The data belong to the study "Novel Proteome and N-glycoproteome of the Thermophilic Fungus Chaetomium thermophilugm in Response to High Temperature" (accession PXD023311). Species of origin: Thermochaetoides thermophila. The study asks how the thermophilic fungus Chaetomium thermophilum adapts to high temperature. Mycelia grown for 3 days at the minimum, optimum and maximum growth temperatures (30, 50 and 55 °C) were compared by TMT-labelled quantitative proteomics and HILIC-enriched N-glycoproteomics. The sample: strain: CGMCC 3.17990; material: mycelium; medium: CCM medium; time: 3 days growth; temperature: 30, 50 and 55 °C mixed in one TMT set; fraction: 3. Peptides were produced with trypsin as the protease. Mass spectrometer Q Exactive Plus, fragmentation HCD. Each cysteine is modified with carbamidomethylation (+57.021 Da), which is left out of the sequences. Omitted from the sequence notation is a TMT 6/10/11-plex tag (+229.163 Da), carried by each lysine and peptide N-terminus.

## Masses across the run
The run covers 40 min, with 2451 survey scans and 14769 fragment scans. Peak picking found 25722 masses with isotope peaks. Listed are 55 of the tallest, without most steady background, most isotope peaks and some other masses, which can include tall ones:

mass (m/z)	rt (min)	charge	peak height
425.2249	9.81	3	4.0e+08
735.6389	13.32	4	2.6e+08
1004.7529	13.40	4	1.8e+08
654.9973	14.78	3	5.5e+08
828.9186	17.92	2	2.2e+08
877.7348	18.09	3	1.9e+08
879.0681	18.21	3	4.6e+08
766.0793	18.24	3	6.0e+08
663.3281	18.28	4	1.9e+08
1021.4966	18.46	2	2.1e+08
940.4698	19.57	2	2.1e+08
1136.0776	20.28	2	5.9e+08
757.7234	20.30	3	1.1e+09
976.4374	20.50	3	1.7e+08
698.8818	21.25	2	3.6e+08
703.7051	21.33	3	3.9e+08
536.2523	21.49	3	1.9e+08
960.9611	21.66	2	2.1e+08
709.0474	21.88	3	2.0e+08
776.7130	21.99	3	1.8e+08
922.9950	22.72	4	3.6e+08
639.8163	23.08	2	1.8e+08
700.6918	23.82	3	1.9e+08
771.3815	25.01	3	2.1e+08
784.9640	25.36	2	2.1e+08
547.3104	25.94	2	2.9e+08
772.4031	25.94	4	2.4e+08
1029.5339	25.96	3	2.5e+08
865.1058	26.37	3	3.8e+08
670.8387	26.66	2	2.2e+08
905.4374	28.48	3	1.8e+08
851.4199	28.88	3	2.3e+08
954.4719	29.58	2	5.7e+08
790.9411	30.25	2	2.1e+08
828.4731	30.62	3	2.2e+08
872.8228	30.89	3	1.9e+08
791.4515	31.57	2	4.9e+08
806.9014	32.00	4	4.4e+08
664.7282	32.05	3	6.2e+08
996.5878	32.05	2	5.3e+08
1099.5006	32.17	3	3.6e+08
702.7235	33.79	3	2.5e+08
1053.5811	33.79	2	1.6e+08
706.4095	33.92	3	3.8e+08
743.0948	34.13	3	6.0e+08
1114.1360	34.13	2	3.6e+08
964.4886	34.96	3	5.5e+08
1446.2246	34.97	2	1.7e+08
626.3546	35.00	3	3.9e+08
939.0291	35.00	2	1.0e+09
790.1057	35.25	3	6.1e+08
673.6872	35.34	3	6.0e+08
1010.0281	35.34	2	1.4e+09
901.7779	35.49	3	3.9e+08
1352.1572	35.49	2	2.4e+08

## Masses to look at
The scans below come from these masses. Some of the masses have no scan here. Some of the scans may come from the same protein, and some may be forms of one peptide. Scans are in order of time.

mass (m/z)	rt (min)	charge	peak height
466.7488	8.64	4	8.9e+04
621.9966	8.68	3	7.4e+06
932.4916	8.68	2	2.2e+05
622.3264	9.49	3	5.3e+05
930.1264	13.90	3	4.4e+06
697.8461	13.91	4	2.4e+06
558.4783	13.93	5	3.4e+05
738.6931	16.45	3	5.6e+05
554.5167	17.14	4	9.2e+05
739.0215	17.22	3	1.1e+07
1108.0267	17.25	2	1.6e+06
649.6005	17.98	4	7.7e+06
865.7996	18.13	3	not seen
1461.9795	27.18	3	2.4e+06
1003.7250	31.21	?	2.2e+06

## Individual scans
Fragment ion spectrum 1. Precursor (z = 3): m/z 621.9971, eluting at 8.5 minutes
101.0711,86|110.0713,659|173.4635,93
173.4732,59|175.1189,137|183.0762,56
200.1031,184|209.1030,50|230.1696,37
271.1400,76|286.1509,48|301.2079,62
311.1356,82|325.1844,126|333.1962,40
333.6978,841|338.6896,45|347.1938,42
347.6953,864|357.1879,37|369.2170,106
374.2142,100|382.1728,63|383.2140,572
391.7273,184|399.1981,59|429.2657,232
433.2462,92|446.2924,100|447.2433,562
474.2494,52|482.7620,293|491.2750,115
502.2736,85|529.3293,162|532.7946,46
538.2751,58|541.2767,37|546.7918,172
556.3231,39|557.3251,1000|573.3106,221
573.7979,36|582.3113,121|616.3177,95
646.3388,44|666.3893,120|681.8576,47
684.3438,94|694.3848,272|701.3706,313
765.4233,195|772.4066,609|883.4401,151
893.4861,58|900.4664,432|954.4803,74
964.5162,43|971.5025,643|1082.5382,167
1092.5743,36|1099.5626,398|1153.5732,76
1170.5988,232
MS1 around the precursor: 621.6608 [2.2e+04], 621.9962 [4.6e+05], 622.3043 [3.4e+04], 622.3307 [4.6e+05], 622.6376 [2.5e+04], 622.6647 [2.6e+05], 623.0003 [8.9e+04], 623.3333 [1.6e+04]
Hits: {"AQQHAQAQAQAQAQR": "very high"}
Source protein: Putative GATA zinc finger protein (CTHT_0039030, G0S3V6, Chaetomium thermophilum)
Assigned peaks:
101.07  immonium Q
110.07  immonium H
175.12  y1
200.10  AQ internal
209.10  HA internal
230.17  whole tag
271.14  AQA internal
286.15  y2-17
301.21  b1
338.69  b4-18^2
347.70  b4^2
357.19  y3-17
374.21  y3
383.21  b5^2
399.20  AQAQ internal
429.27  b2
447.24  b6^2
474.25  b7-17^2
482.76  b7^2
502.27  y4
529.33  a3
538.28  b8-17^2
546.79  b8^2
557.33  b3
573.31  y5
573.80  b9-17^2
582.31  b9^2
616.32  parent-17^3
646.34  b10^2
666.39  a4
681.86  b11^2
684.34  y6-17
694.38  b4
701.37  y6
765.42  b5
772.41  y7
883.44  y8-17
893.49  b6
900.47  y8
954.48  y9-17
964.52  b7
971.50  y9
1082.54  y10-17
1092.57  b8
1099.56  y10
1153.57  y11-17
1170.60  y11

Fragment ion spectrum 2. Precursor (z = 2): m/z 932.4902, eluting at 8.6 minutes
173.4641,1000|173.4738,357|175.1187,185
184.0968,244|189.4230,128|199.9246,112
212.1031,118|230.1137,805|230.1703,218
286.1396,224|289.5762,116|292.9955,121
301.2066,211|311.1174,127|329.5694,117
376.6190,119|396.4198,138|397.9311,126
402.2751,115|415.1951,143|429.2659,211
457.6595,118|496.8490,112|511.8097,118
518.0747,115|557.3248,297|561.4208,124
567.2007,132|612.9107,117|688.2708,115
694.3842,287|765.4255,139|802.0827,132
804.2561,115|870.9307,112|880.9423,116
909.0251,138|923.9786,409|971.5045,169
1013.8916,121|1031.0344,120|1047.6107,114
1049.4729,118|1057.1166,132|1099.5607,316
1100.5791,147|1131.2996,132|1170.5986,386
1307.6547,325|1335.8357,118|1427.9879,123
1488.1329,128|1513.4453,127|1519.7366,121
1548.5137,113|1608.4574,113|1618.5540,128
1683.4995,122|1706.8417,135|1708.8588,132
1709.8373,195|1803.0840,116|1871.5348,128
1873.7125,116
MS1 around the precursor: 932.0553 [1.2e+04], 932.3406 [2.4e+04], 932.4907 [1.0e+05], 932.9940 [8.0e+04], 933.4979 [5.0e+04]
Same neutral mass as scan 1, in a different charge state and at about the same time. Recurring here: that scan's b2, b3, b4, b5, y1, y9, y10 and y11.
Hits: {"AQQHAQAQAQAQAQR": "very high"}
Source protein: Putative GATA zinc finger protein (CTHT_0039030, G0S3V6, Chaetomium thermophilum)
Assigned peaks:
175.12  y1
230.17  whole tag
301.21  b1
429.27  b2
557.32  b3
694.38  b4
765.43  b5
923.98  parent-17^2
971.50  y9
1099.56  y10
1170.60  y11
1307.65  y12

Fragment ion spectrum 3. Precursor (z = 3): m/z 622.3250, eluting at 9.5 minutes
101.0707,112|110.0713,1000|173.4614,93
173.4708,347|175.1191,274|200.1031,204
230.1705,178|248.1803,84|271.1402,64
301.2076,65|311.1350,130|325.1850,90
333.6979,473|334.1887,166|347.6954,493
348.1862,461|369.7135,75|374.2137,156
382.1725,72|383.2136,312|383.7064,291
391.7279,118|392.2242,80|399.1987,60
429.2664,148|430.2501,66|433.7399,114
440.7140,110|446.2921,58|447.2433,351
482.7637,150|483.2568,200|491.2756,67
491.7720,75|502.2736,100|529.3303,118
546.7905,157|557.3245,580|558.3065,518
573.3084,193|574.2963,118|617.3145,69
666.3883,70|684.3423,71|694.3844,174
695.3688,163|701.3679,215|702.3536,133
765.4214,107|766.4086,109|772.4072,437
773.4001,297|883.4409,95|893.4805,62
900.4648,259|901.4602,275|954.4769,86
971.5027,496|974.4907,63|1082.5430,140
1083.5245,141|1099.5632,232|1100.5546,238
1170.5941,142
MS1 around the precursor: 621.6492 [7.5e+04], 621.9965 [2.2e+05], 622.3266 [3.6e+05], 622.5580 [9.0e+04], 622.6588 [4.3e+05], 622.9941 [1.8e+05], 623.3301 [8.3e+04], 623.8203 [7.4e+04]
Hits: {"AQQHAQAQAQAQAQR isolated at M+1": "high"}
Source protein: Putative GATA zinc finger protein (CTHT_0039030, G0S3V6, Chaetomium thermophilum)
Assigned peaks:
101.07  immonium Q
110.07  immonium H
175.12  y1
200.10  AQ internal
230.17  whole tag
271.14  AQA internal
301.21  b1
347.70  b4^2
374.21  y3
383.21  b5^2
399.20  AQAQ internal
429.27  b2
447.24  b6^2
482.76  b7^2
502.27  y4
529.33  a3
546.79  b8^2
557.32  b3
573.31  y5
666.39  a4
684.34  y6-17
694.38  b4
701.37  y6
765.42  b5
772.41  y7
883.44  y8-17
893.48  b6
900.46  y8
901.46  y8 iso1
954.48  y9-17
971.50  y9
1082.54  y10-17
1099.56  y10
1170.59  y11

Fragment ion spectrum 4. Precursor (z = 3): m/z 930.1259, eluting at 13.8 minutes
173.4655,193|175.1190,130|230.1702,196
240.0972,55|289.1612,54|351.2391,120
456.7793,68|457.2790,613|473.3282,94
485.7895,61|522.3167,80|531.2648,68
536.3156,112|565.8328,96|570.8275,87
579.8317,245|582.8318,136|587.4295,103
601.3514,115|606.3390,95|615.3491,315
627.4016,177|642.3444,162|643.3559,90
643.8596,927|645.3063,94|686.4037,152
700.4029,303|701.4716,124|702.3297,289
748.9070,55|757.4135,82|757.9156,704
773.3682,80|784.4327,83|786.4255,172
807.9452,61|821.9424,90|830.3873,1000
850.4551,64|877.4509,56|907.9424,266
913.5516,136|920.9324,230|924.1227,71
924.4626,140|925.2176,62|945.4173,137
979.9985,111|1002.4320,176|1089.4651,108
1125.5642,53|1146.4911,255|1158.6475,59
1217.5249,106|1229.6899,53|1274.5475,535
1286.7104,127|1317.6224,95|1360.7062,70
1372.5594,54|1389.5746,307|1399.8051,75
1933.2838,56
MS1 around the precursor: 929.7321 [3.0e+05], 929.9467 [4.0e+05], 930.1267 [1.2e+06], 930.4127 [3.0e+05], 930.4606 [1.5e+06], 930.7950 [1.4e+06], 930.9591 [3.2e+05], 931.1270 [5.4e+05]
Hits: {"KNPDGTSAGIN[Deamidated]GAGSGN[Deamidated]GAGGGGGGAGGR": "very high"}
Source protein: RAD52 homolog (CTHT_0062790, G0SE80, Chaetomium thermophilum)
Assigned peaks:
175.12  y1
230.17  whole tag
289.16  y3
351.24  b2^2
457.28  b4^2
485.79  b5^2
531.26  y7
536.32  b6^2
570.83  b7-18^2
579.83  b7^2
587.43  b1
606.34  b8-18^2
615.35  b8^2
643.86  b9^2
645.31  y9
700.40  b10^2
701.47  b2
702.33  y10
748.91  b11-18^2
757.92  b11^2
773.37  y11
786.43  b12^2
821.94  b13^2
830.39  y12
850.46  b14^2
913.55  b4
924.12  parent-18^3
924.46  parent-18^3 iso1
945.42  y13
980.00  b17^2
1002.43  y14
1089.47  y15
1146.49  y16
1158.65  b7
1217.52  y17
1229.69  b8
1274.55  y18
1286.71  b9
1372.56  y19-17
1389.57  y19
1399.81  b10

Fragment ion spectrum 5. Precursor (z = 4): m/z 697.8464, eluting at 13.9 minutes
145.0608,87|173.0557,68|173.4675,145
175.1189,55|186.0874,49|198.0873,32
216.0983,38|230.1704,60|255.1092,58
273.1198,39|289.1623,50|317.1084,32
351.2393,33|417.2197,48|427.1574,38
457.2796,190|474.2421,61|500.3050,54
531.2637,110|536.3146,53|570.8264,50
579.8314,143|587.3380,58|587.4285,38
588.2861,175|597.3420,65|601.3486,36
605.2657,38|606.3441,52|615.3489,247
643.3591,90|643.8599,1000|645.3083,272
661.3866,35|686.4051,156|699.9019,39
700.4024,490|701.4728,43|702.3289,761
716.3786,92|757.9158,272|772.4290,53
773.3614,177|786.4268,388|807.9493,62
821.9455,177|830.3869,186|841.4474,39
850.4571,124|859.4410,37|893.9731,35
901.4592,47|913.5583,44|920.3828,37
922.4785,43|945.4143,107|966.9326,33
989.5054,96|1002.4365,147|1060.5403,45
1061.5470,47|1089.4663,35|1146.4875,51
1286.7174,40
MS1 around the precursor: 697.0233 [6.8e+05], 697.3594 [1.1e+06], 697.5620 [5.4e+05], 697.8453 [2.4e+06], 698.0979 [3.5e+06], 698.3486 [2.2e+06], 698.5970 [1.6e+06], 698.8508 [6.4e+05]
The same neutral mass as scan 4, in a different charge state and at about the same time. Shared peaks include scan 4's y9, y10, y11, y12, y13, y14, y15 and y16.
Hits: {"KNPDGTSAGIN[Deamidated]GAGSGN[Deamidated]GAGGGGGGAGGR": "very high"}
Source protein: RAD52 homolog (CTHT_0062790, G0SE80, Chaetomium thermophilum)
Assigned peaks:
145.06  GS internal
173.06  DG internal
175.12  y1
186.09  GAG internal
198.09  SAG-18 internal
216.10  SAG internal
230.17  whole tag
273.12  GAGS internal
289.16  y3
317.11  GSGN[Deamidated] internal
351.24  b2^2
417.22  y5
457.28  b4^2
474.24  y6
531.26  y7
536.31  b6^2
570.83  b7-18^2
579.83  b7^2
587.43  b1
588.29  y8
606.34  b8-18^2
615.35  b8^2
643.86  b9^2
645.31  y9
700.40  b10^2
701.47  b2
702.33  y10
757.92  b11^2
773.36  y11
786.43  b12^2
821.95  b13^2
830.39  y12
841.45  b14-18^2
850.46  b14^2
893.97  b15^2
913.56  b4
922.48  b16^2
945.41  y13
1002.44  y14
1089.47  y15
1146.49  y16
1286.72  b9

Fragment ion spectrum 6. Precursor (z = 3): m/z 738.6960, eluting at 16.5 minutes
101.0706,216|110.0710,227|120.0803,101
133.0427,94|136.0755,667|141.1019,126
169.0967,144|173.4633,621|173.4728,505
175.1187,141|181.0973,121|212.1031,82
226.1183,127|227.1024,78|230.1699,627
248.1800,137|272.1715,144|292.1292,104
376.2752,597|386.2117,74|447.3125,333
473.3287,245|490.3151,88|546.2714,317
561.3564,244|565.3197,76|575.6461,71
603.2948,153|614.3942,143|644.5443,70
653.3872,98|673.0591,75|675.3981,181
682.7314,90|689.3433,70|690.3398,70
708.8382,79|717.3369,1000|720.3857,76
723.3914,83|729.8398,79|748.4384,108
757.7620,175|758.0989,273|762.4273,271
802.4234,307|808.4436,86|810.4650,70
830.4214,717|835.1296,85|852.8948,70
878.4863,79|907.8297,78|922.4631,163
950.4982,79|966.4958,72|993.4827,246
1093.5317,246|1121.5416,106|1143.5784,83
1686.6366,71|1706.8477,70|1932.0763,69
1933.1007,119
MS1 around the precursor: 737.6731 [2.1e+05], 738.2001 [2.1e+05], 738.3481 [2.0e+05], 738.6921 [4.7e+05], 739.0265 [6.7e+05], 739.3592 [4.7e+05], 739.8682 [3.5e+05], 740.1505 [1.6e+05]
Hits: {"SGGN[Deamidated]GNIYQGNCSNNAK": "high"}
Source protein: Hydrophobin (CTHT_0019460, G0S330, Chaetomium thermophilum)
Assigned peaks:
101.07  immonium Q
133.04  immonium C(cam)
136.08  immonium Y
230.17  whole tag
292.13  YQ internal
376.28  y1
447.31  y2
546.27  b4
561.36  y3
603.29  b5
675.40  y4
689.34  a6
717.34  b6
762.43  y5
802.42  a7
830.42  b7
922.46  y6
993.48  b8
1093.53  y8
1121.54  b9

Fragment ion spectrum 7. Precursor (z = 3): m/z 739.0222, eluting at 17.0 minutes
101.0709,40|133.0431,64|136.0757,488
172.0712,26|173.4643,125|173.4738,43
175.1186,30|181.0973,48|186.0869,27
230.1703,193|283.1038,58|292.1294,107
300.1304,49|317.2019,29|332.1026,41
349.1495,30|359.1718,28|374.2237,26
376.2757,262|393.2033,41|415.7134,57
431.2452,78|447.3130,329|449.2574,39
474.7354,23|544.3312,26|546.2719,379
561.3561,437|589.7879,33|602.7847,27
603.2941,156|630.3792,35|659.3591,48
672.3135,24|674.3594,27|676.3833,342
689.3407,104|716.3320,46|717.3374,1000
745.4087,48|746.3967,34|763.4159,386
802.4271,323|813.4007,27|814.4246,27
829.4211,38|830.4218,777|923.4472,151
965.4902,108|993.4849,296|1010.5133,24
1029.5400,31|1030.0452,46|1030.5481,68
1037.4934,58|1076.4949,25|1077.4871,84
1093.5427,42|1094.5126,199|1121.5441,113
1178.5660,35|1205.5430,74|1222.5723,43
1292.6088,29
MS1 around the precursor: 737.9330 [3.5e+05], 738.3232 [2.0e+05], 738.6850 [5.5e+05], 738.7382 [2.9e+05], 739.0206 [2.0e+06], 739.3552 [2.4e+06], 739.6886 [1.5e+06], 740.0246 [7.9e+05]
Relative to scan 6, this peptide measures about 0.98 Da heavier. The peaks in common include that scan's b5, b6, b7, b8, b9, y1, y2 and y3. Shifted by that mass: scan 6's y4 to 676.38, y5 to 763.42, y6 to 923.45, y8 to 1094.51.
Hits: {"SGGN[Deamidated]GNIYQGNCSN[Deamidated]NAK": "very high"}
Source protein: Hydrophobin (CTHT_0019460, G0S330, Chaetomium thermophilum)
Assigned peaks:
101.07  immonium Q
133.04  immonium C(cam)
136.08  immonium Y
172.07  GN internal
186.09  QG internal
230.17  whole tag
292.13  YQ internal
300.13  QGN internal
317.20  b1
332.10  GNC internal
349.15  YQG internal
374.22  b2
376.28  y1
431.25  b3
447.31  y2
544.33  y3-17
546.27  b4
561.36  y3
602.78  y9-18^2
603.29  b5
659.36  y4-17
676.38  y4
689.34  a6
717.34  b6
745.41  y5-18
763.42  y5
802.43  a7
813.40  b7-17
830.42  b7
923.45  y6
965.49  a8
993.48  b8
1037.49  y7
1076.49  y8-18
1077.49  y8-17
1093.54  a9
1094.51  y8
1121.54  b9
1178.57  b10
1205.54  y9-17
1222.57  y9
1292.61  b11

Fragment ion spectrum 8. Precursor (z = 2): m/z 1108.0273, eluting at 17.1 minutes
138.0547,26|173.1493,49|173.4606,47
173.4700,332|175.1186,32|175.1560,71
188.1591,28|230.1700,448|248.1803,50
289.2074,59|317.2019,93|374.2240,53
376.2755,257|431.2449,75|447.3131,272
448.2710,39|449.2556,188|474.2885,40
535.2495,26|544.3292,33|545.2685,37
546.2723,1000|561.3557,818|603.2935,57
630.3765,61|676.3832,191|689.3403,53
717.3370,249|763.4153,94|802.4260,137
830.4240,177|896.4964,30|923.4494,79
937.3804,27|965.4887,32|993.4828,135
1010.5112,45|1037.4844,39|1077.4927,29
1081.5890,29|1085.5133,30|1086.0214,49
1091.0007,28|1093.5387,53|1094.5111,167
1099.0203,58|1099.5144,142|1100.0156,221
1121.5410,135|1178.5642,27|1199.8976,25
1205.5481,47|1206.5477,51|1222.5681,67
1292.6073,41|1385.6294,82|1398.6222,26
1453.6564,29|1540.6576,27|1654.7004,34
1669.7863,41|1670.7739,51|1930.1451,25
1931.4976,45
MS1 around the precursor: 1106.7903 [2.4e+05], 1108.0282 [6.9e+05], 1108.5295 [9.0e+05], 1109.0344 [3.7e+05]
The same neutral mass as scan 7, at another charge and at about the same time. The peaks in common include scan 7's y2, y3, y4, y5, y6, y7, y8 and y9.
Hits: {"SGGN[Deamidated]GNIYQGNCSN[Deamidated]NAK": "very high"}
Source protein: Hydrophobin (CTHT_0019460, G0S330, Chaetomium thermophilum)
Assigned peaks:
230.17  whole tag
289.21  a1
317.20  b1
374.22  b2
376.28  y1
431.24  b3
447.31  y2
544.33  y3-17
546.27  b4
561.36  y3
603.29  b5
676.38  y4
689.34  a6
717.34  b6
763.42  y5
802.43  a7
830.42  b7
923.45  y6
965.49  a8
993.48  b8
1037.48  y7
1077.49  y8-17
1094.51  y8
1099.02  parent-18^2
1099.51  parent-17^2
1100.02  parent-17^2 iso1
1121.54  b9
1178.56  b10
1205.55  y9-17
1206.55  y9-17 iso1
1222.57  y9
1292.61  b11
1385.63  y10
1654.70  b14
1669.79  y13

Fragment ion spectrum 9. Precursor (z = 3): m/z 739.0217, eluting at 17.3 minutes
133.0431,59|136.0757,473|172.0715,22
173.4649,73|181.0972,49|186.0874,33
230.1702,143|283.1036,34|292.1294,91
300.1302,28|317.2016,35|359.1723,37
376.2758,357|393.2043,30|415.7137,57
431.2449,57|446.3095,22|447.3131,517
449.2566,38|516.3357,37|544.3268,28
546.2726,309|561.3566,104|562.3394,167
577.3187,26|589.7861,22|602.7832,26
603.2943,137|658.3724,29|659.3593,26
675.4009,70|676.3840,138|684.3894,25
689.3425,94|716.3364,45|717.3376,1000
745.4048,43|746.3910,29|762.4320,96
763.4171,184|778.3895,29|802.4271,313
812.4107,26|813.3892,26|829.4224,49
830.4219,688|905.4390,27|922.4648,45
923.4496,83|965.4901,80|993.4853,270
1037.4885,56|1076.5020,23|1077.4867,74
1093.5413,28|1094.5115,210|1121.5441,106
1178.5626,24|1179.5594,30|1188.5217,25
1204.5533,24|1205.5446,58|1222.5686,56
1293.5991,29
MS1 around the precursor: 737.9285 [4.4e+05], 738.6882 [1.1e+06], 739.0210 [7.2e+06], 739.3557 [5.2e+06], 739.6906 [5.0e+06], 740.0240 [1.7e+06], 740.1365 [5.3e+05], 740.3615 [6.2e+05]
Same precursor as scan 7 and at about the same time. A modification may sit on another residue here, which would move the fragments between the two sites. The peaks in common include that scan's y1, y2, y4, y5, y6, y7, y8 and y9.
Hits: {"SGGN[Deamidated]GNIYQGNCSNN[Deamidated]AK": "moderate", "SGGN[Deamidated]GNIYQGNCSN[Deamidated]NAK": "very low", "SGGN[Deamidated]GNIYQGN[Deamidated]CSNNAK": "very low"}
The fragments leave the site open.
Source protein: Hydrophobin (CTHT_0019460, G0S330, Chaetomium thermophilum)
Assigned peaks, taking the likeliest candidate:
133.04  immonium C(cam)
136.08  immonium Y
172.07  GN internal
186.09  QG internal
230.17  whole tag
292.13  YQ internal
300.13  QGN internal
317.20  b1
376.28  y1
431.24  b3
447.31  y2
544.33  y3-18
546.27  b4
562.34  y3
602.78  y9-18^2
603.29  b5
658.37  y4-18
659.36  y4-17
676.38  y4
689.34  a6
717.34  b6
745.40  y5-18
746.39  y5-17
763.42  y5
802.43  a7
812.41  b7-18
813.39  b7-17
830.42  b7
905.44  y6-18
923.45  y6
965.49  a8
993.49  b8
1037.49  y7
1076.50  y8-18
1077.49  y8-17
1093.54  a9
1094.51  y8
1121.54  b9
1178.56  b10
1179.56  b10 iso1
1204.55  y9-18
1205.54  y9-17
1222.57  y9

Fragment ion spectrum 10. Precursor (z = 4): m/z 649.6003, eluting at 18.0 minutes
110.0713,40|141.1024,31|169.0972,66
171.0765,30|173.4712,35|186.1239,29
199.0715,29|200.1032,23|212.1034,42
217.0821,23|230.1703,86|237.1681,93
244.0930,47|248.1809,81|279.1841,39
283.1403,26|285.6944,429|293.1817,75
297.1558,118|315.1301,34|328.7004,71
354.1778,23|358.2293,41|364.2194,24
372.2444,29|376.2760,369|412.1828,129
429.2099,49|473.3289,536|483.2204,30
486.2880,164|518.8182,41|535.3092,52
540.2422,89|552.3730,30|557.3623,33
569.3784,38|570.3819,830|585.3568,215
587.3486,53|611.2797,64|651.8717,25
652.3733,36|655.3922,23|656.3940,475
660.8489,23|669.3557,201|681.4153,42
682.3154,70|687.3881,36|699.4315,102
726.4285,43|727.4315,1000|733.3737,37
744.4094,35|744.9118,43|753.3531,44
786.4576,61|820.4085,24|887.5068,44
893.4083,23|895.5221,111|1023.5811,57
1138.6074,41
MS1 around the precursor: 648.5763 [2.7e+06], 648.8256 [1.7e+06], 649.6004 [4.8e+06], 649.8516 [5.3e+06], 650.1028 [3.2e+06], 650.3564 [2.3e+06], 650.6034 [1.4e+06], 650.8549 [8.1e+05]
Hits: {"QQVAAPAQDQAAAGTATSEPPK": "very high"}
Source protein: Sulfhydryl oxidase (CTHT_0048490, G0SB10, Chaetomium thermophilum)
Assigned peaks:
141.10  AP-28 internal
169.10  AP internal
199.07  SE-18 internal
200.10  AQ internal
217.08  SE internal
230.17  whole tag
237.17  y2^2
244.09  QD internal
285.69  y3^2
297.16  PAQ internal
315.13  AQD internal
358.23  b1
376.28  y1
412.18  PAQD internal
473.33  y2
486.29  b2
540.24  PAQDQ internal
552.37  y3-18
557.36  a3
570.38  y3
585.36  b3
611.28  PAQDQA internal
656.39  b4
681.42  y4-18
699.43  y4
727.43  b5
786.46  y5
887.51  y6
895.52  b7
1023.58  b8
1138.61  b9

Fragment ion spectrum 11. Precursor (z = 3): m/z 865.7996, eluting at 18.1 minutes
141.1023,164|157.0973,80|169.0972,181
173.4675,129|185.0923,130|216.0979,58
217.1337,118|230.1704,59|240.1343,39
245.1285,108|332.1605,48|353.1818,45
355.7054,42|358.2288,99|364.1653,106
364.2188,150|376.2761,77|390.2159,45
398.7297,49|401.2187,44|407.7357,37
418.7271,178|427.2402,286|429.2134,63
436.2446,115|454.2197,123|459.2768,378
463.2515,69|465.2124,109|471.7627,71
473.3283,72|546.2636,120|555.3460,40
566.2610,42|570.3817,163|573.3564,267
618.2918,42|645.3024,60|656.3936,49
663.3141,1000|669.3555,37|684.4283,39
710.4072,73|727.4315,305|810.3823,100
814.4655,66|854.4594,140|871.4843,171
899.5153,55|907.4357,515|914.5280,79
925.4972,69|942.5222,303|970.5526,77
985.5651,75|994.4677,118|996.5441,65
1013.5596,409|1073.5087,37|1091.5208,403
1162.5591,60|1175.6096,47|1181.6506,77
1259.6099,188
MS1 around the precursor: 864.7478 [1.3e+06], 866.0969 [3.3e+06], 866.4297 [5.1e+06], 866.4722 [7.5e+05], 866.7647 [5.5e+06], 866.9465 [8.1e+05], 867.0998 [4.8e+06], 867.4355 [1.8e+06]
The same neutral mass as scan 10, at another charge and at about the same time. The peaks in common include scan 10's b1, b4, b5, y1, y2 and y3.
Hits: {"QQVAAPAQDQAAAGTATSEPPK": "high"}
Source protein: Sulfhydryl oxidase (CTHT_0048490, G0SB10, Chaetomium thermophilum)
Assigned peaks:
230.17  whole tag
358.23  b1
376.28  y1
473.33  y2
570.38  y3
656.39  b4
710.41  b5-17
727.43  b5

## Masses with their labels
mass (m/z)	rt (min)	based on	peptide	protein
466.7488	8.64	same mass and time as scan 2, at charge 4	AQQHAQAQAQAQAQR	Putative GATA zinc finger protein (G0S3V6)
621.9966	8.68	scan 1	AQQHAQAQAQAQAQR	Putative GATA zinc finger protein (G0S3V6)
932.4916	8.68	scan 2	AQQHAQAQAQAQAQR	Putative GATA zinc finger protein (G0S3V6)
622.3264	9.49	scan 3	AQQHAQAQAQAQAQR isolated at M+1	Putative GATA zinc finger protein (G0S3V6)
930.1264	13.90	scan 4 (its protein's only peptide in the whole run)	KNPDGTSAGIN[Deamidated]GAGSGN[Deamidated]GAGGGGGGAGGR	RAD52 homolog (G0SE80) (rests on one peptide)
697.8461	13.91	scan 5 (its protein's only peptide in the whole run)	KNPDGTSAGIN[Deamidated]GAGSGN[Deamidated]GAGGGGGGAGGR	RAD52 homolog (G0SE80) (rests on one peptide)
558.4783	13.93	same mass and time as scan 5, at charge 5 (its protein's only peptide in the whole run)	KNPDGTSAGIN[Deamidated]GAGSGN[Deamidated]GAGGGGGGAGGR	RAD52 homolog (G0SE80) (rests on one peptide)
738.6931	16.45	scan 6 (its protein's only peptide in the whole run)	SGGN[Deamidated]GNIYQGNCSNNAK	Hydrophobin (G0S330) (rests on one peptide)
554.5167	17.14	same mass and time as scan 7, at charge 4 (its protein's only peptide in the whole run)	SGGN[Deamidated]GNIYQGNCSN[Deamidated]NAK	Hydrophobin (G0S330) (rests on one peptide)
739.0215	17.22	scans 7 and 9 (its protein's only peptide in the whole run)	SGGN[Deamidated]GNIYQGNCSN[Deamidated]NAK	Hydrophobin (G0S330) (rests on one peptide)
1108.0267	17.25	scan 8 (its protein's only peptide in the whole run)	SGGN[Deamidated]GNIYQGNCSN[Deamidated]NAK	Hydrophobin (G0S330) (rests on one peptide)
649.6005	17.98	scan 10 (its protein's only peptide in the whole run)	QQVAAPAQDQAAAGTATSEPPK	Sulfhydryl oxidase (G0SB10) (rests on one peptide)
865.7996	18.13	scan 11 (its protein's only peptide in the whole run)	QQVAAPAQDQAAAGTATSEPPK	Sulfhydryl oxidase (G0SB10) (rests on one peptide)
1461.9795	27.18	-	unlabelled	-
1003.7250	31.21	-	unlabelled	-